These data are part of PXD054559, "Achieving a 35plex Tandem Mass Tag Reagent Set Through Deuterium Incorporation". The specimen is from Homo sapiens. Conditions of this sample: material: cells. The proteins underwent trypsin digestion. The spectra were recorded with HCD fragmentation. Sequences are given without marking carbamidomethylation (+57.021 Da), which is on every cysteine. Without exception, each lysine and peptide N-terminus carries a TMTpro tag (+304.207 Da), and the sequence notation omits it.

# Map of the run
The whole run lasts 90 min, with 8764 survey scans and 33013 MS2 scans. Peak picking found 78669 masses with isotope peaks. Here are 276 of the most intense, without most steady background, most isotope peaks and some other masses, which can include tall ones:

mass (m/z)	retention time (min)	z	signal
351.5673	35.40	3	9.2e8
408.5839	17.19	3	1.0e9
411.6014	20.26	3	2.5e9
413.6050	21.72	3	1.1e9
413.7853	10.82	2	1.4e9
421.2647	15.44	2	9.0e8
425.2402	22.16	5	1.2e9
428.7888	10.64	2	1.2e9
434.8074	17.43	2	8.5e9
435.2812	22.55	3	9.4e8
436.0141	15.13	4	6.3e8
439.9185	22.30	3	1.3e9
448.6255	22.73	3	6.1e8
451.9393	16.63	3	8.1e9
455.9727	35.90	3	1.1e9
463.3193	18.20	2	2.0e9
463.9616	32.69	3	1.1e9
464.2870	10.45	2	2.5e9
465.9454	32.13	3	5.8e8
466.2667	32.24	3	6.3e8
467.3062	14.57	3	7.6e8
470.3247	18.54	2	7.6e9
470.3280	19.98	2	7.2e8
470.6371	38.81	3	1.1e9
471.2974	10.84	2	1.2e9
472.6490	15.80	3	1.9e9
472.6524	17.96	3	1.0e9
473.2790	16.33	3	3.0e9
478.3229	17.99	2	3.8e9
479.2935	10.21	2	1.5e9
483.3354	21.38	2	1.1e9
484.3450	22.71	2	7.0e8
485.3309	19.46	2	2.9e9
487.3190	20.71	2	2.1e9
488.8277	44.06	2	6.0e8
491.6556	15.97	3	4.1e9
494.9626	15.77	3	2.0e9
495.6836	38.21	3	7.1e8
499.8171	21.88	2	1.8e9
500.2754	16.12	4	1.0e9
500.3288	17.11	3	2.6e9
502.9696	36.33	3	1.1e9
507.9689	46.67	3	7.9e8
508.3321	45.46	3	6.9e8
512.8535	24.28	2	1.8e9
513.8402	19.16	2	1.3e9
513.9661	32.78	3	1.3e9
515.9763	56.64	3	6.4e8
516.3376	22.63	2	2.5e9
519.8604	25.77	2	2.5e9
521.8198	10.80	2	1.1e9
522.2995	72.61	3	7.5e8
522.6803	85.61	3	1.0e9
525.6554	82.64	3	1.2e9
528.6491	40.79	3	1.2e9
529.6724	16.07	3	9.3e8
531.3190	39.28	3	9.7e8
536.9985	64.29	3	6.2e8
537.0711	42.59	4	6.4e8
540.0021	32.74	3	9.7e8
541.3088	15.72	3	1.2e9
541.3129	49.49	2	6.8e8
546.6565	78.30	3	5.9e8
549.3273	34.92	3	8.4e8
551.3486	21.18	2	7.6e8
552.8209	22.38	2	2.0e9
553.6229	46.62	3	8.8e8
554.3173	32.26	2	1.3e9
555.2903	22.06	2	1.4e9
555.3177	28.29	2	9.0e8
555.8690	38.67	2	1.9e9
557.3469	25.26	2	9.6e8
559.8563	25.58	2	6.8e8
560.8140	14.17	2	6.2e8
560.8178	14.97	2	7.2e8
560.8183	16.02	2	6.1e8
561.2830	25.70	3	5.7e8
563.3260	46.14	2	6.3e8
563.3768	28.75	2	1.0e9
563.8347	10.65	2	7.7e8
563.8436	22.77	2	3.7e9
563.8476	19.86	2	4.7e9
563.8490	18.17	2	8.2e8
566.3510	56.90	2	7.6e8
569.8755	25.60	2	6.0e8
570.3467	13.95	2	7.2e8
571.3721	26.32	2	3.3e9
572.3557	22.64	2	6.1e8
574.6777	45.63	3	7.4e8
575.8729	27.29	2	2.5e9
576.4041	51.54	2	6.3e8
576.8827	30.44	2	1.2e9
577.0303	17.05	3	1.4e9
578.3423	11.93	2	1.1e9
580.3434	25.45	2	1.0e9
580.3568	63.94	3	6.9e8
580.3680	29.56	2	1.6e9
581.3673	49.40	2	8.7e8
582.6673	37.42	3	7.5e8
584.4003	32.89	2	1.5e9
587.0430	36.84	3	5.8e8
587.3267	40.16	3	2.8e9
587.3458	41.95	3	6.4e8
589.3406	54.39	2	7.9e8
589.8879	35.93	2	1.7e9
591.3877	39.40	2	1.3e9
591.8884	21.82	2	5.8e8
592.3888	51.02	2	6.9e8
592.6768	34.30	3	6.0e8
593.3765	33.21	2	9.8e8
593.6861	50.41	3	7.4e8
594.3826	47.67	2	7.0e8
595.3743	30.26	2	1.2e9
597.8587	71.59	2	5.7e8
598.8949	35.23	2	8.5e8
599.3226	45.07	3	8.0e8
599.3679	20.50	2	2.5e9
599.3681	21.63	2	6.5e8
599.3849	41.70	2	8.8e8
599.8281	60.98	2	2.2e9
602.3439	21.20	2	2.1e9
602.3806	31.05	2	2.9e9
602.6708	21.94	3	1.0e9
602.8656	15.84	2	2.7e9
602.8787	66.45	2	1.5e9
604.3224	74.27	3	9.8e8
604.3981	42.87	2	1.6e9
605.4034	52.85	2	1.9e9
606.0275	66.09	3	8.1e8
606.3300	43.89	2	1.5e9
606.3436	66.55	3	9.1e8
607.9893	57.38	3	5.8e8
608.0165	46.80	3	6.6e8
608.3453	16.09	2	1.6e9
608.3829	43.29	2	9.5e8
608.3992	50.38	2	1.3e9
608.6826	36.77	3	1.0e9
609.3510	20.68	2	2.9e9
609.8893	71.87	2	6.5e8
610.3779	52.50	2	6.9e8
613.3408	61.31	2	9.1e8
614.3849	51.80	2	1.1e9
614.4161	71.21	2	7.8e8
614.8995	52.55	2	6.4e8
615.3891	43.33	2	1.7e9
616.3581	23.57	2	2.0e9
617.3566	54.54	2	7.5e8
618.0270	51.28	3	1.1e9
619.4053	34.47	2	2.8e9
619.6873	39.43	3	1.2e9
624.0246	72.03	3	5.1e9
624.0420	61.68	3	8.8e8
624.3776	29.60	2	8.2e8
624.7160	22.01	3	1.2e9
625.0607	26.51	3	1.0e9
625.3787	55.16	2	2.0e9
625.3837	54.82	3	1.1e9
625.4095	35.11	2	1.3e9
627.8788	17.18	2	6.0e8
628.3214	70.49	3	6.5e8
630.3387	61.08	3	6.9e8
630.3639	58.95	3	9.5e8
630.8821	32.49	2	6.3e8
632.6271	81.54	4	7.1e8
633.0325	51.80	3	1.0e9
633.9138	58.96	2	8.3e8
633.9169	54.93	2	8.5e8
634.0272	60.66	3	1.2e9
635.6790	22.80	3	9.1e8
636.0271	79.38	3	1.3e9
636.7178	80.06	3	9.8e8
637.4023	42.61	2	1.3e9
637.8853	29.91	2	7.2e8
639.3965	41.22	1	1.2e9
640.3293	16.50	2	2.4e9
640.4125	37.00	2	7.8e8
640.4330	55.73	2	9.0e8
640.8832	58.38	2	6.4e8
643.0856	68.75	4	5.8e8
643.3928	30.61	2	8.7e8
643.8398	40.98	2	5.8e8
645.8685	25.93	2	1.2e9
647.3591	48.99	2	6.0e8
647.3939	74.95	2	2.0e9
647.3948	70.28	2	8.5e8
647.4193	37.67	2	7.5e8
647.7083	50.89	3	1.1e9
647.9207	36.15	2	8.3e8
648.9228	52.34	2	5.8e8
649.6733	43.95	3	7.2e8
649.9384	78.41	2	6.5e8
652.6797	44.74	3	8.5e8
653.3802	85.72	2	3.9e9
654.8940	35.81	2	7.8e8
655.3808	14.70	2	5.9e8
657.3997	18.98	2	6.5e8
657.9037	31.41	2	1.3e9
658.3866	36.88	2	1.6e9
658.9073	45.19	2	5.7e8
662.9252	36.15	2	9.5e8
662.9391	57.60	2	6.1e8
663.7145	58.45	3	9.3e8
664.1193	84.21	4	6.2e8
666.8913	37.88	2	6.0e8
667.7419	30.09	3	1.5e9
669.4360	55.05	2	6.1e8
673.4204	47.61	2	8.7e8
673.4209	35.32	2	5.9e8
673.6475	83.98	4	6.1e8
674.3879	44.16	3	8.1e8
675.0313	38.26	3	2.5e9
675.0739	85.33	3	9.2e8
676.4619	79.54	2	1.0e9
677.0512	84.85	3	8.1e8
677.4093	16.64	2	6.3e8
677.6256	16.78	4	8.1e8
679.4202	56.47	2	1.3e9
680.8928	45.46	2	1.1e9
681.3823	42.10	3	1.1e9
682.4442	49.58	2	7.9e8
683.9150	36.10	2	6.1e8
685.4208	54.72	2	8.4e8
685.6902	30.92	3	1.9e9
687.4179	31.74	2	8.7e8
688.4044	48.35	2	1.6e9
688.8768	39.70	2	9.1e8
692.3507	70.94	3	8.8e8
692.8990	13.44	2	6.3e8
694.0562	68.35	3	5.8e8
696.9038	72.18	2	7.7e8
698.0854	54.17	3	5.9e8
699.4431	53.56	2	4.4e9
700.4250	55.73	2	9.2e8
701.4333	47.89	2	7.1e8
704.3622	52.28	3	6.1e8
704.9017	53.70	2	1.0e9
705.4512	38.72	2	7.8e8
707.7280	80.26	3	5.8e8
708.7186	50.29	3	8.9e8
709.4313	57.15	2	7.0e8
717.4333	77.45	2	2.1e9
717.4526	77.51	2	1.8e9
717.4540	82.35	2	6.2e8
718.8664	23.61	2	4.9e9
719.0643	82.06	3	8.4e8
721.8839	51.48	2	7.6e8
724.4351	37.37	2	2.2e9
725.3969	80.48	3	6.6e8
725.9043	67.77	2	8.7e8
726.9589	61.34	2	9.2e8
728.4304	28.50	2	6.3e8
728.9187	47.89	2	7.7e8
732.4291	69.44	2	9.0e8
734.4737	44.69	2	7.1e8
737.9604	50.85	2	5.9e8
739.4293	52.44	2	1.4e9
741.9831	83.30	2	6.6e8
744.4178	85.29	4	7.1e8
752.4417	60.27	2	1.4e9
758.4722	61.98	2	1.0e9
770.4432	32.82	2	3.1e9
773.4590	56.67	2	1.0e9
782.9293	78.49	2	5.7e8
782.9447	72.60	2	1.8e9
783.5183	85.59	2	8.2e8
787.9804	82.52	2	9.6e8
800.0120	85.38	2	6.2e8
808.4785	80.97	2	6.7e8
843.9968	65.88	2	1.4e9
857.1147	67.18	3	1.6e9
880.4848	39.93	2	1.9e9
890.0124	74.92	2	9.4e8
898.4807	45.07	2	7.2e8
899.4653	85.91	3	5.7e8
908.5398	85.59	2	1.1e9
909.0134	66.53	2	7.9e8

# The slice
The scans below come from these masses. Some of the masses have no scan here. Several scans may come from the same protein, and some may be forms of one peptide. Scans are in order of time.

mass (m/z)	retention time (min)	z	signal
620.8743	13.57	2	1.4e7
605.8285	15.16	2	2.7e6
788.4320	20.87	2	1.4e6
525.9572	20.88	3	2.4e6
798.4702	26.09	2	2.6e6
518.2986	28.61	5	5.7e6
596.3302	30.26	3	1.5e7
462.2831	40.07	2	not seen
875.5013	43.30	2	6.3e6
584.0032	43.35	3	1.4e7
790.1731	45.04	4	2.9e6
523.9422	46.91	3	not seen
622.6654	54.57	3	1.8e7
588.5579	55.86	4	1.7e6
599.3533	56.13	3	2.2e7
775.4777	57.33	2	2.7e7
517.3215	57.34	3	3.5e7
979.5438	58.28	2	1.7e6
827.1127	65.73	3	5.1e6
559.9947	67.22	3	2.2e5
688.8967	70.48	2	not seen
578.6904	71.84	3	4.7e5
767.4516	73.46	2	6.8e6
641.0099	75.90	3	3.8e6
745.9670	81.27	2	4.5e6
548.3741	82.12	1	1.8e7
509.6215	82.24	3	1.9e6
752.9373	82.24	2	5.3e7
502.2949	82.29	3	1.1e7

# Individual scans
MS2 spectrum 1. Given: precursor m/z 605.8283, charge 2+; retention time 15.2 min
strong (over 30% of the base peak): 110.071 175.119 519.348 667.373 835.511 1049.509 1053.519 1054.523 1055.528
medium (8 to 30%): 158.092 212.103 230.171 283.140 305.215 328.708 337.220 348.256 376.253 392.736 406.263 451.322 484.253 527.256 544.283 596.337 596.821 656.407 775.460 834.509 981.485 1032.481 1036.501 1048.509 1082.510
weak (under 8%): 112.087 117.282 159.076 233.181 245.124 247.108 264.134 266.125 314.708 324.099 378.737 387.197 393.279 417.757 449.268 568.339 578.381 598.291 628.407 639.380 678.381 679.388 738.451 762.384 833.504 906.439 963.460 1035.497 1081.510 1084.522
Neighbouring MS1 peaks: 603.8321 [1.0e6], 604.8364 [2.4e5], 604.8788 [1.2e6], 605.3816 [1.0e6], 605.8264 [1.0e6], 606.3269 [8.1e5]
Likeliest peptide: GSFAPGGASR, 90%
Peak assignments: 112.09: imm R-NH3 | 158.09: y1-NH3 | 175.12: y1 | 245.12: y2-NH3 | 264.13: y6-NH3^2 | 305.22: cleaved tag | 449.27: b2 | 527.26: y6-NH3 | 544.28: y6 | 568.34: a3 | 596.34: b3 | 596.82: precursor-H2O^2 | 598.29: y7-NH3 | 639.38: a4 | 667.37: b4 | 762.38: y8

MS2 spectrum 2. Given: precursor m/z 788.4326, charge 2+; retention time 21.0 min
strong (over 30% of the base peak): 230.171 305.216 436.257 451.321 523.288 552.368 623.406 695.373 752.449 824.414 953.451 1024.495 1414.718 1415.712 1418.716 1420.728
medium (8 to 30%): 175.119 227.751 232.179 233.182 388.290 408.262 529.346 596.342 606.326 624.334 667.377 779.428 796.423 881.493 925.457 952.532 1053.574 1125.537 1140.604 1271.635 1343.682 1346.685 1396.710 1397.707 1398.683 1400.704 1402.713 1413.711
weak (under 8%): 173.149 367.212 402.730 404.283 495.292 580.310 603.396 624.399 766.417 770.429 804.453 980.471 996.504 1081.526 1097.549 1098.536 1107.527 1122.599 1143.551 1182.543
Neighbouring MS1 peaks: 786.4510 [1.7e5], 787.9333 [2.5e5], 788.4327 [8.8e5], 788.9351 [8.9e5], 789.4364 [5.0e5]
Likeliest peptide: MSTAEEATK, 99%
Peak assignments: 305.22: cleaved tag | 408.26: a1 | 436.26: b1 | 451.32: y1 | 495.29: a2 | 523.29: b2 | 552.37: y2 | 596.34: a3 | 606.33: b3-H2O | 623.41: y3 | 624.33: b3 | 667.38: a4 | 695.37: b4 | 752.45: y4 | 779.43: precursor-H2O^2 | 796.42: a5 | 824.41: b5 | 881.49: y5 | 952.53: y6 | 953.45: b6 | 996.50: a7 | 1024.50: b7 | 1053.57: y7 | 1097.55: a8 | 1107.53: b8-H2O | 1122.60: y8-H2O | 1125.54: b8 | 1140.60: y8

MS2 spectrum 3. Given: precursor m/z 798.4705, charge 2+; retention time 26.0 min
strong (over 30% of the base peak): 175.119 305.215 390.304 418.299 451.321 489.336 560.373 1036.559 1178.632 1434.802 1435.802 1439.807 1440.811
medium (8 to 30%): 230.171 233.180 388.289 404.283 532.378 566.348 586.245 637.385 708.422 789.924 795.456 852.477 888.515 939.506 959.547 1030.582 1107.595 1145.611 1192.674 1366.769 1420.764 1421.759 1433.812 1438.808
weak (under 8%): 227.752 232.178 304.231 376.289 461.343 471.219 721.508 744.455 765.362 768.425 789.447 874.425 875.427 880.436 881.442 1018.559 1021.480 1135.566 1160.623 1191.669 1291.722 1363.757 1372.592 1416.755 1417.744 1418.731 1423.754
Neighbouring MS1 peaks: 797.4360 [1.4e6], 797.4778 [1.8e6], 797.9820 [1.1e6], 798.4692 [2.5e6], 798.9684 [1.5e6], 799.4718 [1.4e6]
Likeliest peptide: IAAPSGSAADK, 99%
Peak assignments: 305.22: cleaved tag | 390.30: a1 | 418.30: b1 | 451.32: y1 | 461.34: a2 | 471.22: int PSGSAA | 489.34: b2 | 532.38: a3 | 560.37: b3 | 566.35: y2 | 637.39: y3 | 708.42: y4 | 744.46: b5 | 795.46: y5 | 852.48: y6 | 888.52: b7 | 939.51: y7 | 959.55: b8 | 1018.56: y8-H2O | 1030.58: b9 | 1036.56: y8 | 1107.60: y9 | 1145.61: b10 | 1160.62: y10-H2O | 1178.63: y10

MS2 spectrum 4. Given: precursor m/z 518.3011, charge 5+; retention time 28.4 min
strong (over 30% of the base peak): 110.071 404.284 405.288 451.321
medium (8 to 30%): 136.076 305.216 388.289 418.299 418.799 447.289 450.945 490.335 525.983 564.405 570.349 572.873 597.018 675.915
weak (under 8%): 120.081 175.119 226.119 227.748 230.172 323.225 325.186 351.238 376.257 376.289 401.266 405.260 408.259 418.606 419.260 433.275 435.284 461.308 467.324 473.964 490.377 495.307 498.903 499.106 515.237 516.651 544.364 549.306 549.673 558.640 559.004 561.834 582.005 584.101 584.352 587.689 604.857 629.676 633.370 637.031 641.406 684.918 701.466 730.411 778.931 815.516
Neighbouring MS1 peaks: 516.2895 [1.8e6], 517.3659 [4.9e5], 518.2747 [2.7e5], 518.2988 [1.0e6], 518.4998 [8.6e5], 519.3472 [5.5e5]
Likeliest peptide: VKPPGGHS(ph)PQVNHLK, 98%
Peak assignments: 110.07: imm H | 226.12: int PQ | 305.22: cleaved tag | 325.19: int PQV | 351.24: y3^2 | 376.29: a1 | 404.28: b1 | 408.26: y4^2 | 418.80: b2^2 | 451.32: y1 | 467.32: b3^2 | 544.36: b5^2 | 558.64: b10^3 | 561.83: y7-NH3^2 | 564.41: y2 | 570.35: y7^2 | 572.87: b6^2 | 604.86: y8-H3PO4^2 | 629.68: b12^3 | 641.41: b7^2 | 675.92: b8-H3PO4^2 | 701.47: y3 | 730.41: y11-H3PO4^2 | 778.93: y12-H3PO4^2 | 815.52: y4

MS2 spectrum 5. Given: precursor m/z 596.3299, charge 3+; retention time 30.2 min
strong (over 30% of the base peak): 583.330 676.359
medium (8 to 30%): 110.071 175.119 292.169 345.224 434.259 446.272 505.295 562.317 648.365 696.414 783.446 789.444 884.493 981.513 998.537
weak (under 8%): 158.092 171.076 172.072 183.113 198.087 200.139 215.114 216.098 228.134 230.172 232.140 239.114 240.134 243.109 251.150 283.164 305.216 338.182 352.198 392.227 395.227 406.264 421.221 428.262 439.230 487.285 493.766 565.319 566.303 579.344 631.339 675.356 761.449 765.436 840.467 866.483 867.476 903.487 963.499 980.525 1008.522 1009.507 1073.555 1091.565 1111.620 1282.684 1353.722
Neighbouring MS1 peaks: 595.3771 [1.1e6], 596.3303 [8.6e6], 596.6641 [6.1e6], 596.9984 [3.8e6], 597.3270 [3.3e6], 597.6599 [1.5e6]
Likeliest peptide: EAGNINTSLHTLGR, 99%
Peak assignments: 110.07: imm H | 158.09: y1-NH3 | 172.07: int GN | 175.12: y1 | 198.09: int NT-H2O | 200.14: int NI-CO | 215.11: y2-NH3 | 216.10: int NT | 228.13: int NI | 232.14: y2 | 239.11: int HT | 243.11: int AGN | 251.15: int LH | 283.16: y5-H2O^2 | 292.17: y5^2 | 305.22: cleaved tag | 338.18: int SLH | 345.22: y3 | 352.20: int LHT | 392.23: y7^2 | 406.26: a1 | 428.26: y4-H2O | 434.26: b1 | 439.23: int TSLH | 446.27: y4 | 487.29: b2-H2O | 505.30: b2 | 562.32: b3 | 565.32: y5-H2O | 566.30: y5-NH3 | 583.33: y5 | 648.37: a4 | 676.36: b4 | 696.41: y6 | 761.45: a5 | 765.44: y7-H2O | 783.45: y7 | 789.44: b5 | 866.48: y8-H2O | 867.48: y8-NH3 | 884.49: y8 | 903.49: b6 | 980.53: y9-H2O | 981.51: y9-NH3 | 998.54: y9 | 1073.56: b8-H2O | 1091.57: b8 | 1111.62: y10 | 1282.68: y12 | 1353.72: y13

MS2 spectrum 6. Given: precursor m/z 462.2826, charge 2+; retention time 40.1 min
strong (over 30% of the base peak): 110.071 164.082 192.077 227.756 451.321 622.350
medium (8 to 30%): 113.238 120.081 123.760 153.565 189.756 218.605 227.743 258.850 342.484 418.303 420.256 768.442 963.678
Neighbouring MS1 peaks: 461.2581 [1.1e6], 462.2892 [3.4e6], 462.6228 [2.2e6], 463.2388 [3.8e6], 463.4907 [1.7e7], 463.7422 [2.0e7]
Likeliest peptide: no peptide assigned

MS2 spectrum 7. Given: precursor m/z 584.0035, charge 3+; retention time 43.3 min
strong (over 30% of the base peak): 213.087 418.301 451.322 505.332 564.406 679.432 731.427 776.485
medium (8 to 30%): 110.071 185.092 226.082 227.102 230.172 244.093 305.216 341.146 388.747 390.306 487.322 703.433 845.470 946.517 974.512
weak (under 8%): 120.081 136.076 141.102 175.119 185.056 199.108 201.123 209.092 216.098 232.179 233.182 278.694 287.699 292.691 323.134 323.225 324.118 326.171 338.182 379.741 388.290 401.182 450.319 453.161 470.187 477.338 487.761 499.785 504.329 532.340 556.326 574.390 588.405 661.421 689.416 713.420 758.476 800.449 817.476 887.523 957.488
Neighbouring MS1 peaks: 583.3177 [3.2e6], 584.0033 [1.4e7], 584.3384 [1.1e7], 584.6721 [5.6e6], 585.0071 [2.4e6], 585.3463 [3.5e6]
Likeliest peptide: LSPENEPDLK, 99%
Peak assignments: 185.09: int SP | 199.11: int PE-CO | 209.09: int PE-H2O | 213.09: int PD | 216.10: int EN-CO | 226.08: int EN-H2O | 227.10: int PE | 244.09: int EN | 305.22: cleaved tag | 323.13: int PEN-H2O | 326.17: int PDL | 341.15: int PEN | 379.74: y4-H2O^2 | 388.75: y4^2 | 390.31: a1 | 418.30: b1 | 451.32: y1 | 470.19: int PENE | 477.34: a2 | 487.32: b2-H2O | 505.33: b2 | 564.41: y2 | 574.39: a3 | 661.42: y3-H2O | 679.43: y3 | 703.43: a4 | 713.42: b4-H2O | 731.43: b4 | 758.48: y4-H2O | 776.49: y4 | 817.48: a5 | 845.47: b5 | 887.52: y5-H2O | 946.52: a6 | 957.49: b6-NH3 | 974.51: b6

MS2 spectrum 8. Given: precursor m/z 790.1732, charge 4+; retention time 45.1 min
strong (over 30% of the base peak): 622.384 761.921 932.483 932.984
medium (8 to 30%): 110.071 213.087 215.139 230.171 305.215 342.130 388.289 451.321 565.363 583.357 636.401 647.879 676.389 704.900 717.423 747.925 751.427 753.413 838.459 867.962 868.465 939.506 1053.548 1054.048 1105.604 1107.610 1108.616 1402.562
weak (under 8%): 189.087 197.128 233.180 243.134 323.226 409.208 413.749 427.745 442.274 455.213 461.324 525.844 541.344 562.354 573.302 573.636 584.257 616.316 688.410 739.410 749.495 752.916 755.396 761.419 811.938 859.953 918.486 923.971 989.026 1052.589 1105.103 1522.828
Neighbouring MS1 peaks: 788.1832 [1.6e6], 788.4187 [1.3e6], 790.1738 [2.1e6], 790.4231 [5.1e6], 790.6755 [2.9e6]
Likeliest peptide: KAIEDEGGNPDEIEITSEGNK, 99%
Peak assignments: 189.09: int TS | 197.13: int IT-H2O | 213.09: int PD | 215.14: int IT | 243.13: int IE | 305.22: cleaved tag | 342.13: int PDE | 451.32: y1 | 455.21: int PDEI | 461.32: b3^2 | 525.84: b4^2 | 565.36: y2 | 583.36: b5^2 | 584.26: int PDEIE | 622.38: y3 | 647.88: b6^2 | 676.39: b7^2 | 704.90: b8^2 | 751.43: y4 | 752.92: b9-H2O^2 | 753.41: b9-NH3^2 | 761.92: b9^2 | 838.46: y5 | 867.96: b11^2 | 868.47: b11^2+i | 923.97: b12-NH3^2 | 932.48: b12^2 | 932.98: b12^2+i | 939.51: y6 | 989.03: b13^2 | 1052.59: y7 | 1053.55: b14^2 | 1054.05: b14^2+i | 1522.83: b9

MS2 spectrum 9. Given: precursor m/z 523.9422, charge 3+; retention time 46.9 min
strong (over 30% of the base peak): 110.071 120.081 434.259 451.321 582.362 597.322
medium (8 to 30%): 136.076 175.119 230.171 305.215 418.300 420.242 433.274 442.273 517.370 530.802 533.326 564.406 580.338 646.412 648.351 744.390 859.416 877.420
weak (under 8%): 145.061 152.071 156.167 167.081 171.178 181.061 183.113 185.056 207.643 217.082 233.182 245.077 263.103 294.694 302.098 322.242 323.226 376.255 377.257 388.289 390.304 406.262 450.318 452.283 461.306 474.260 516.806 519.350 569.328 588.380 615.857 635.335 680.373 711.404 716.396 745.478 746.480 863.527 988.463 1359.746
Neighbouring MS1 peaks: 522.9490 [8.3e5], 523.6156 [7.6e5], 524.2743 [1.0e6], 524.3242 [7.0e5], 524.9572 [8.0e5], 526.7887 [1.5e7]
Likeliest peptide: EYFDEMK, 98%
Peak assignments: 120.08: imm F | 136.08: imm Y | 217.08: int DE-CO | 245.08: int DE | 263.10: int FD | 305.22: cleaved tag | 406.26: a1 | 434.26: b1 | 451.32: y1 | 569.33: a2 | 582.36: y2 | 597.32: b2 | 711.40: y3 | 716.40: a3 | 744.39: b3 | 859.42: b4 | 988.46: b5

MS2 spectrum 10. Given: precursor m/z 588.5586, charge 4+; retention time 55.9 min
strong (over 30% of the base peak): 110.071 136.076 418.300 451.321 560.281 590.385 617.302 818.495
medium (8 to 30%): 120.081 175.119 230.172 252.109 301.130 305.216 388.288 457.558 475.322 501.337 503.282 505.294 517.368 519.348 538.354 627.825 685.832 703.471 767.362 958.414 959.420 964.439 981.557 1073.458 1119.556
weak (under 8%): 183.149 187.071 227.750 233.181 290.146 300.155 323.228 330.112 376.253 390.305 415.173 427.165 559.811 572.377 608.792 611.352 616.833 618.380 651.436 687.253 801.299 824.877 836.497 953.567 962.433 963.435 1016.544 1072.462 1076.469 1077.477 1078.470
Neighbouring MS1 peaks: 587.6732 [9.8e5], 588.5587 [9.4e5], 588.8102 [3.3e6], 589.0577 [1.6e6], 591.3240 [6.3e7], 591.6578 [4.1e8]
Likeliest peptide: unknown

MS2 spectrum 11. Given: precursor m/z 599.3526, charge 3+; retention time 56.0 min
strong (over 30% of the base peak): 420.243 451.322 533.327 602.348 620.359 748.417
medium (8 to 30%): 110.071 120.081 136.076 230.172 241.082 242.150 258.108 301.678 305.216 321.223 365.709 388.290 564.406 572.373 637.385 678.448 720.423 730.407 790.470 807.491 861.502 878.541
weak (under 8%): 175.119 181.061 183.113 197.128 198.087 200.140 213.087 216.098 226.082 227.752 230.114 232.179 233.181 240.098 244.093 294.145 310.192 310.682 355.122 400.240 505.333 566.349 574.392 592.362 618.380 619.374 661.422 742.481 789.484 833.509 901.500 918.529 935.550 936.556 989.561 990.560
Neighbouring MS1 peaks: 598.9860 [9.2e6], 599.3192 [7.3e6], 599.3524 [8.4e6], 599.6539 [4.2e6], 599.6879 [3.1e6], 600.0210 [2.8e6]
Likeliest peptide: DLSQLQENLK, 99%
Peak assignments: 198.09: int SQ-H2O | 216.10: int SQ | 226.08: int EN-H2O | 230.11: int QE-CO | 240.10: int QE-H2O | 242.15: int QL | 244.09: int EN | 258.11: int QE | 305.22: cleaved tag | 420.24: b1 | 451.32: y1 | 505.33: a2 | 533.33: b2 | 564.41: y2 | 592.36: a3 | 602.35: b3-H2O | 620.36: b3 | 661.42: y3-NH3 | 678.45: y3 | 720.42: a4 | 730.41: b4-H2O | 748.42: b4 | 789.48: y4-H2O | 790.47: y4-NH3 | 807.49: y4 | 833.51: a5 | 861.50: b5 | 918.53: y5-NH3 | 935.55: y5 | 936.56: y5+i | 989.56: b6

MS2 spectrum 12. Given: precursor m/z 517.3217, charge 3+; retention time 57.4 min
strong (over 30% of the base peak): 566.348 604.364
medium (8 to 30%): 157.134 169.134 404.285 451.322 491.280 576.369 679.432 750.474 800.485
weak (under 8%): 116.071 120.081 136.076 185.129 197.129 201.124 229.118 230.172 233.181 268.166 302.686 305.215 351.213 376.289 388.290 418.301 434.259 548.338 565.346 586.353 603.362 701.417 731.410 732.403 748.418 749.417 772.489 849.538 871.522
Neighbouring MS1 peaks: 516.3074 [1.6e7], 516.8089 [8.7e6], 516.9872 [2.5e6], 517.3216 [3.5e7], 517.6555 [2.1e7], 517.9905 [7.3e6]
Likeliest peptide: EGLPVALDK, 99%
Peak assignments: 157.13: int AL-CO | 169.13: int PV-CO | 185.13: int AL | 197.13: int PV | 201.12: int LD-CO | 229.12: int LD | 268.17: int GLP | 305.22: cleaved tag | 434.26: b1 | 451.32: y1 | 491.28: b2 | 548.34: y2-H2O | 566.35: y2 | 576.37: a3 | 586.35: b3-H2O | 604.36: b3 | 679.43: y3 | 701.42: b4 | 750.47: y4 | 772.49: a5 | 800.49: b5 | 849.54: y5 | 871.52: b6

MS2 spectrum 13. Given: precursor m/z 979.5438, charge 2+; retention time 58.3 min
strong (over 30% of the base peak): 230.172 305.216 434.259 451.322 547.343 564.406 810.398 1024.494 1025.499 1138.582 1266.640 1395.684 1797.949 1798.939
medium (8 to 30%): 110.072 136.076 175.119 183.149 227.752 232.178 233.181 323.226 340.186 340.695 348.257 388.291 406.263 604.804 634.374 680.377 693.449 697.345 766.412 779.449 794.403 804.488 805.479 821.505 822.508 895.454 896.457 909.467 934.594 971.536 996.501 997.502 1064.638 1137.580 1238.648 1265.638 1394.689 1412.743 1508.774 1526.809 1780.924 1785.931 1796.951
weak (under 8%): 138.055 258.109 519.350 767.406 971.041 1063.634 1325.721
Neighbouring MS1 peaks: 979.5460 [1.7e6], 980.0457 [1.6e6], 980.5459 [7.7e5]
Likeliest peptide: ELSCTELQELK, 99%
Peak assignments: 305.22: cleaved tag | 406.26: a1 | 434.26: b1 | 451.32: y1 | 519.35: a2 | 547.34: b2 | 564.41: y2 | 634.37: b3 | 693.45: y3 | 766.41: a4 | 794.40: b4 | 804.49: y4-NH3 | 821.51: y4 | 895.45: b5 | 934.59: y5 | 971.04: precursor-NH3^2 | 971.54: precursor-NH3^2+i | 996.50: a6 | 1024.49: b6 | 1025.50: b6+i | 1063.63: y6 | 1137.58: b7 | 1265.64: b8 | 1394.69: b9

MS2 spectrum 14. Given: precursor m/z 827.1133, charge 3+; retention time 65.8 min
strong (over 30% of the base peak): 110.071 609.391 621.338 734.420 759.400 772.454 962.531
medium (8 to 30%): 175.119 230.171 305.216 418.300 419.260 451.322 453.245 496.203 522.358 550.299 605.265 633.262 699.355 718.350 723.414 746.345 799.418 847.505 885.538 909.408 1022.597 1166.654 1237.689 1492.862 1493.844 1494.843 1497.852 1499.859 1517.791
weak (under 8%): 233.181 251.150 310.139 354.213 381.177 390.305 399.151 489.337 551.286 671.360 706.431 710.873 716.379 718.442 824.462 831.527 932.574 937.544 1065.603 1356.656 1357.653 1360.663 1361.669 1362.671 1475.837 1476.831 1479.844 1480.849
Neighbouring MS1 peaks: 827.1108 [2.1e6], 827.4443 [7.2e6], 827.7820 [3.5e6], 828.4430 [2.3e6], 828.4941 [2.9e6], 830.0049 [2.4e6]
Likeliest peptide: NMAILDPPDADHLYSAK, 99%
Peak assignments: 110.07: imm H | 251.15: int HL | 305.22: cleaved tag | 310.14: int DPP | 381.18: int PPDA | 399.15: int PDAD | 419.26: b1 | 451.32: y1 | 496.20: int PPDAD | 522.36: y2 | 550.30: b2 | 609.39: y3 | 621.34: b3 | 633.26: int PPDADH | 710.87: y10^2 | 734.42: b4 | 759.40: y11^2 | 772.45: y4 | 847.51: b5 | 885.54: y5 | 962.53: b6 | 1022.60: y6 | 1517.79: y11

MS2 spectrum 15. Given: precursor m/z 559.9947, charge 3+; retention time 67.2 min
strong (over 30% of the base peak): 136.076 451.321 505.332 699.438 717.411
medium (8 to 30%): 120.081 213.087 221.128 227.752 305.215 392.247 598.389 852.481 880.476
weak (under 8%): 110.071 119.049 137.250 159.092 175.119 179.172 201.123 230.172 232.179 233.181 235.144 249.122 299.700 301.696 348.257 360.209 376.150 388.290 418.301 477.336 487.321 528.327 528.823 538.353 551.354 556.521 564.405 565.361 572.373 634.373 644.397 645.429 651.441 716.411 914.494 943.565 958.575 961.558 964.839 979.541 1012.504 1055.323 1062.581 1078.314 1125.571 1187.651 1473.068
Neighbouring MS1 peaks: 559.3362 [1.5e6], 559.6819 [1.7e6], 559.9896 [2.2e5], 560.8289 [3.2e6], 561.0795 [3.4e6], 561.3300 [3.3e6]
Likeliest peptide: SLPDYVTFK, 99%
Peak assignments: 120.08: imm F | 136.08: imm Y | 201.12: int VT | 213.09: int PD | 221.13: int TF-CO | 249.12: int TF | 299.70: y2^2 | 305.22: cleaved tag | 376.15: int PDY | 392.25: b1 | 451.32: y1 | 477.34: a2 | 487.32: b2-H2O | 505.33: b2 | 598.39: y2 | 699.44: y3 | 717.41: b4 | 852.48: a5 | 880.48: b5 | 943.57: y5-H2O | 979.54: b6 | 1062.58: b7-H2O

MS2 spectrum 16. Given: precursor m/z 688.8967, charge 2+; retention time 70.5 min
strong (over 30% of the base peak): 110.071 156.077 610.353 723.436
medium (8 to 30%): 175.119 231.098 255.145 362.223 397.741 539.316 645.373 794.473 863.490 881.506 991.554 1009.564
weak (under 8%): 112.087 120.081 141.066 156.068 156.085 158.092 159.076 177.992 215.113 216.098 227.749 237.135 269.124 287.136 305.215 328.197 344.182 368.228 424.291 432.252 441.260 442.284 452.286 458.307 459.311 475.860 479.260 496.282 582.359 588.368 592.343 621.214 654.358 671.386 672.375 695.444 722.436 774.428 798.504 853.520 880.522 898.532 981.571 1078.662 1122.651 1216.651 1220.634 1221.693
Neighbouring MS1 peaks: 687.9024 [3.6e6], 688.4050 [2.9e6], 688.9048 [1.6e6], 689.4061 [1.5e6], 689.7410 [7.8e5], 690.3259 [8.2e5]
Likeliest peptide: FSAIASQLVH, 99%
Peak assignments: 110.07: imm H | 120.08: imm F | 141.07: int SA-H2O | 156.08: y1 | 159.08: int SA | 216.10: int SQ | 237.14: y2-H2O | 255.15: y2 | 269.12: int ASQ-H2O | 287.14: int ASQ | 305.22: cleaved tag | 368.23: y3 | 424.29: a1 | 452.29: b1 | 479.26: y4-NH3 | 539.32: b2 | 582.36: a3 | 592.34: b3-H2O | 610.35: b3 | 654.36: y6 | 695.44: a4 | 723.44: b4 | 794.47: b5 | 863.49: b6-H2O | 881.51: b6 | 981.57: a7 | 991.55: b7-H2O | 1009.56: b7 | 1122.65: b8

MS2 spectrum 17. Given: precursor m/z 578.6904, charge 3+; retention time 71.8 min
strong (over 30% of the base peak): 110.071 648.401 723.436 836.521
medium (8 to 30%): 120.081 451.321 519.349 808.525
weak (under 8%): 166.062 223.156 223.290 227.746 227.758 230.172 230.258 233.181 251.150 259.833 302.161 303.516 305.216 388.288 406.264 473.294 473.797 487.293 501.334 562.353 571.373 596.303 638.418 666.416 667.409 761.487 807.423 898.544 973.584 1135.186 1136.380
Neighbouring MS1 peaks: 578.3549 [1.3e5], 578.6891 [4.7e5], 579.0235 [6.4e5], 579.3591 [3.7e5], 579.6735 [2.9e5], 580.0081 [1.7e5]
Likeliest peptide: TLFGLHLS(-h2o)QK, 90%
Peak assignments: 110.07: imm H | 120.08: imm F | 223.16: int LH-CO | 251.15: int LH | 305.22: cleaved tag | 406.26: b1 | 451.32: y1 | 487.29: b6^2 | 501.33: b2-H2O | 519.35: b2 | 562.35: y2-NH3 | 638.42: a3 | 648.40: y3 | 666.42: b3 | 723.44: b4 | 761.49: y4 | 808.53: a5 | 836.52: b5 | 898.54: y5 | 973.58: b6

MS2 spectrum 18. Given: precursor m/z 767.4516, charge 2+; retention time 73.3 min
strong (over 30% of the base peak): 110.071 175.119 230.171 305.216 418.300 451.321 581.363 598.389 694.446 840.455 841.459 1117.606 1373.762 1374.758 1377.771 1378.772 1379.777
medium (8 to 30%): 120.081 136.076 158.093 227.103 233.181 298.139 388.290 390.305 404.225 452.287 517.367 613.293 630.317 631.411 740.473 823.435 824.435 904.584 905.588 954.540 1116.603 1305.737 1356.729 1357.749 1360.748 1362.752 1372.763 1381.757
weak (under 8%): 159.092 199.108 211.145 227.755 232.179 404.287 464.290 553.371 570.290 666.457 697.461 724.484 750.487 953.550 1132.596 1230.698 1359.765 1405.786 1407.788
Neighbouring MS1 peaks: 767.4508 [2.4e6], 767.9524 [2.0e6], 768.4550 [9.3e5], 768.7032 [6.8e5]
Likeliest peptide: LYIPLPEASAR, 99%
Peak assignments: 136.08: imm Y | 158.09: y1-NH3 | 175.12: y1 | 298.14: int PEA | 305.22: cleaved tag | 390.31: a1 | 404.23: y4 | 418.30: b1 | 553.37: a2 | 581.36: b2 | 613.29: y6-NH3 | 630.32: y6 | 666.46: a3 | 694.45: b3 | 823.44: y8-NH3 | 840.46: y8 | 904.58: b5 | 953.55: y9 | 1116.60: y10

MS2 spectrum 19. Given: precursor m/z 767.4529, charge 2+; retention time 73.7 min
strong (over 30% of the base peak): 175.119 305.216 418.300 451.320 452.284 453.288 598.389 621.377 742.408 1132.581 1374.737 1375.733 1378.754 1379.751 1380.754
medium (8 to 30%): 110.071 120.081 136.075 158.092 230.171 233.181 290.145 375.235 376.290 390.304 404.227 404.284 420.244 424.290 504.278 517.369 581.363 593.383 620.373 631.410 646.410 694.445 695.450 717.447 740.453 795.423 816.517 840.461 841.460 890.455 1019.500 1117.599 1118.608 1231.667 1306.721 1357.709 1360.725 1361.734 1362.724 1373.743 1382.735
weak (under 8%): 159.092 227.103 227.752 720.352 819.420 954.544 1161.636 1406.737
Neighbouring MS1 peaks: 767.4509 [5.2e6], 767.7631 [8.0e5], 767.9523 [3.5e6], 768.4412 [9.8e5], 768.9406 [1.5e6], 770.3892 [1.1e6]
Same precursor as scan 18 and at about the same time. Shared peaks include that scan's b1, b2, b3, y1, y4 and y8.
Likeliest peptide: LYIPLPEASAR, 90%
Peak assignments: 136.08: imm Y | 158.09: y1-NH3 | 175.12: y1 | 305.22: cleaved tag | 390.30: a1 | 404.23: y4 | 418.30: b1 | 581.36: b2 | 694.45: b3 | 840.46: y8

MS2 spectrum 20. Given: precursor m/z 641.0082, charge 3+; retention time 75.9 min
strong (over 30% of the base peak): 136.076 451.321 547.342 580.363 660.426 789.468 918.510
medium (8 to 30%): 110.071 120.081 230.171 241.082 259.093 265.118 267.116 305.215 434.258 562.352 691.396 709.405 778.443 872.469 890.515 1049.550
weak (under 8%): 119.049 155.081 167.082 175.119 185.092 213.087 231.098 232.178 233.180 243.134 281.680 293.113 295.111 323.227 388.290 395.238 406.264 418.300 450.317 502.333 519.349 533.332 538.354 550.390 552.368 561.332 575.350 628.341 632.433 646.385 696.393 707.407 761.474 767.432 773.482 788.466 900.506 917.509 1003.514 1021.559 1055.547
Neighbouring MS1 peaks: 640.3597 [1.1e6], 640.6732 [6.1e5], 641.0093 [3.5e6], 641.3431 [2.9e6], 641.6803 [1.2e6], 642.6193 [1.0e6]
Likeliest peptide: ELLEEMYEEK, 99%
Peak assignments: 136.08: imm Y | 231.10: int EE-CO | 241.08: int EE-H2O | 243.13: int LE | 259.09: int EE | 265.12: int YE-CO | 267.12: int MY-CO | 281.68: y2-H2O^2 | 293.11: int YE | 295.11: int MY | 305.22: cleaved tag | 406.26: a1 | 434.26: b1 | 451.32: y1 | 519.35: a2 | 547.34: b2 | 562.35: y2-H2O | 580.36: y2 | 632.43: a3 | 660.43: b3 | 691.40: y3-H2O | 709.41: y3 | 761.47: a4 | 789.47: b4 | 872.47: y4 | 890.52: a5 | 900.51: b5-H2O | 918.51: b5 | 1003.51: y5 | 1021.56: a6 | 1049.55: b6

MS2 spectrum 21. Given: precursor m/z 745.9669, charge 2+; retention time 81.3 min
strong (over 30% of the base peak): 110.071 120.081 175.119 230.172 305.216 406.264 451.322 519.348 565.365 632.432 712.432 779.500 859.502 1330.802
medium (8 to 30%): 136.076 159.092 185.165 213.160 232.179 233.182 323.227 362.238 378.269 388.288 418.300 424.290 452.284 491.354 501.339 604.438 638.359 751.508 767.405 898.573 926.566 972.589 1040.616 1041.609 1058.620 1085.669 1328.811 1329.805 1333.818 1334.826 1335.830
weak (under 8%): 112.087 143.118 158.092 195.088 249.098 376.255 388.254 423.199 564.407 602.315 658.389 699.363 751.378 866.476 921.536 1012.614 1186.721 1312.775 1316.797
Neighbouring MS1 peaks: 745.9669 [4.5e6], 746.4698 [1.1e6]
Likeliest peptide: TLLFFNK, 99%
Peak assignments: 120.08: imm F | 305.22: cleaved tag | 378.27: a1 | 406.26: b1 | 451.32: y1 | 491.35: a2 | 501.34: b2-H2O | 519.35: b2 | 565.37: y2 | 604.44: a3 | 632.43: b3 | 712.43: y3 | 751.51: a4 | 779.50: b4 | 859.50: y4 | 898.57: a5 | 926.57: b5 | 972.59: y5 | 1012.61: a6 | 1040.62: b6 | 1085.67: y6

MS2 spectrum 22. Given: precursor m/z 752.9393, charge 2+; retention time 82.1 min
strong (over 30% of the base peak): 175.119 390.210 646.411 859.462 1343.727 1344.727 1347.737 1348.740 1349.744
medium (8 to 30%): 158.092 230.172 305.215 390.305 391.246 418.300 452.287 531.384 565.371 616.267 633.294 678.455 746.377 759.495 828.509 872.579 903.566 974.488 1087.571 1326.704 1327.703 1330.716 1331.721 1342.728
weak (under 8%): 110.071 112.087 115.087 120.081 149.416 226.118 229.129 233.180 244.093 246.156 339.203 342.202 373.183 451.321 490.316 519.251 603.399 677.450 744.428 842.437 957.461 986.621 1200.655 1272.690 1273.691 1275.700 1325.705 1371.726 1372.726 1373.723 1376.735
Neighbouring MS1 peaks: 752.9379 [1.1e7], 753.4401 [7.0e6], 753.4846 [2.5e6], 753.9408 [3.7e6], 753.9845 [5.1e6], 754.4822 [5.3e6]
Likeliest peptide: ILDLLNEGSAR, 99%
Peak assignments: 112.09: imm R-NH3 | 158.09: y1-NH3 | 175.12: y1 | 229.13: y2-NH3 | 246.16: y2 | 305.22: cleaved tag | 342.20: int LDL | 373.18: y4-NH3 | 390.21: y4 | 390.31: a1 | 418.30: b1 | 519.25: y5 | 531.38: b2 | 616.27: y6-NH3 | 633.29: y6 | 646.41: b3 | 744.43: precursor-NH3^2 | 746.38: y7 | 759.50: b4 | 842.44: y8-NH3 | 859.46: y8 | 872.58: b5 | 957.46: y9-NH3 | 974.49: y9 | 986.62: b6 | 1087.57: y10

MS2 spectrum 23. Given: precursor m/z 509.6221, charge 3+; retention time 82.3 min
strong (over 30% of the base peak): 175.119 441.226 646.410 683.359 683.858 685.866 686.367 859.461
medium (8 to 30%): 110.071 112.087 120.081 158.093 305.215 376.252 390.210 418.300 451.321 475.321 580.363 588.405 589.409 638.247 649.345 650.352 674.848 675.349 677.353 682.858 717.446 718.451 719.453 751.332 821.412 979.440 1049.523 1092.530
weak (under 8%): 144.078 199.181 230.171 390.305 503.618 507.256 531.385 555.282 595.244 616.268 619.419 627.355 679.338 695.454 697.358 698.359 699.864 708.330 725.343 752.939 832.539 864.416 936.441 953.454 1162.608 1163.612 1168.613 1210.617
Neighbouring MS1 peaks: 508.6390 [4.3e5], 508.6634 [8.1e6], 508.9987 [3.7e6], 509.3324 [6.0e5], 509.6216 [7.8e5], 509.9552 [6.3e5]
Against scan 22, this peptide measures about 21.98 Da heavier. The peaks in common include scan 22's b1, b2, b3, y1 and y4.
Likeliest peptide: ILDLLNEGSAR plus a sodium ion in place of a proton (+21.982 Da), site not determined, 70%; or IGLDDEEK, 5%; or another sequence or form, 25%
Peak assignments (first sequence): 112.09: imm R-NH3 | 158.09: y1-NH3 | 175.12: y1 | 305.22: cleaved tag | 390.21: y4 | 390.31: a1 | 418.30: b1 | 441.23: y8^2 | 503.62: precursor-H2O^3 | 531.39: b2 | 555.28: y10^2 | 638.25: y6-NH3 | 646.41: b3 | 751.33: y7-NH3 | 864.42: y8-NH3 | 979.44: y9-NH3 | 1092.53: y10-NH3

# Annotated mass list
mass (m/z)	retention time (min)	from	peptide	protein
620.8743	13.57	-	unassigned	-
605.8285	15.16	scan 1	GSFAPGGASR	SAFB
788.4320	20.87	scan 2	MSTAEEATK	SAFB
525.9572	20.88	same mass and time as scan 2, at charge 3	MSTAEEATK	SAFB
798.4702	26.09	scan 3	IAAPSGSAADK	ATIC
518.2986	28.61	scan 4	VKPPGGHS(ph)PQVNHLK	ZNF592
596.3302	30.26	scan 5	EAGNINTSLHTLGR	KIF20A
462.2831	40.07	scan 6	unassigned	-
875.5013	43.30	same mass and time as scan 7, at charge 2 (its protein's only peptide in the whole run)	LSPENEPDLK	UBE3C (rests on one peptide)
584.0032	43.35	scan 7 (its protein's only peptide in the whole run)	LSPENEPDLK	UBE3C (rests on one peptide)
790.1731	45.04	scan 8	KAIEDEGGNPDEIEITSEGNK	SAFB
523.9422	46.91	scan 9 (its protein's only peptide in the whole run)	EYFDEMK	SNX7 (rests on one peptide)
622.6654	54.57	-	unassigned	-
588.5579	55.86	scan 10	unassigned	-
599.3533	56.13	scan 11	DLSQLQENLK	CCAR1
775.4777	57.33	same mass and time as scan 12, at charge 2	EGLPVALDK	RTRAF
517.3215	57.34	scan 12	EGLPVALDK	RTRAF
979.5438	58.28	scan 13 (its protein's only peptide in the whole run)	ELSCTELQELK	TBC1D24 (rests on one peptide)
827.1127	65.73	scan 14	NMAILDPPDADHLYSAK	CCAR1
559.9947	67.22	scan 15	SLPDYVTFK	CDK7
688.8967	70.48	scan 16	FSAIASQLVH	KIF20A
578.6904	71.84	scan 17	TLFGLHLS(-h2o)QK	ATIC
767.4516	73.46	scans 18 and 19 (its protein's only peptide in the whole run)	LYIPLPEASAR	FIGNL1 (rests on one peptide)
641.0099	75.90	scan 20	ELLEEMYEEK	KIF20A
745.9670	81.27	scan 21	TLLFFNK	ZNF592
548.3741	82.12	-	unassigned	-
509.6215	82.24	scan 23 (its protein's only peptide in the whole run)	ILDLLNEGSAR, carrying a sodium ion in place of a proton (+21.982 Da) at an undetermined site (uncertain)	KIF22, if the peptide is right (rests on one peptide)
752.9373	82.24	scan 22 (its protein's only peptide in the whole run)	ILDLLNEGSAR	KIF22 (rests on one peptide)
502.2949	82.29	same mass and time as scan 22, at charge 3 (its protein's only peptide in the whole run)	ILDLLNEGSAR	KIF22 (rests on one peptide)

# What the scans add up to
- Scans 1, 2 and 8: 3 peptides of Scaffold attachment factor B1 (SAFB, Q15424). These scans cover residues 63-83, 454-462 and 875-884 of its 915 residues.
- Scans 3 and 17: 2 peptides of Bifunctional purine biosynthesis protein ATIC (ATIC, P31939). These scans cover residues 380-389 and 559-569 of its 592 residues.
- Scans 4 and 21: 2 peptides of Zinc finger protein 592 (ZNF592, Q92610). These scans cover residues 623-629 and 1082-1096 of its 1267 residues.
- Scans 5, 16 and 20: 3 peptides of Kinesin-like protein KIF20A (KIF20A, O95235). These scans cover residues 426-439, 500-509 and 616-625 of its 890 residues.
- Scans 11 and 14: 2 peptides of Cell division cycle and apoptosis regulator protein 1 (CCAR1, Q8IX12). These scans cover residues 432-448 and 1089-1098 of its 1150 residues.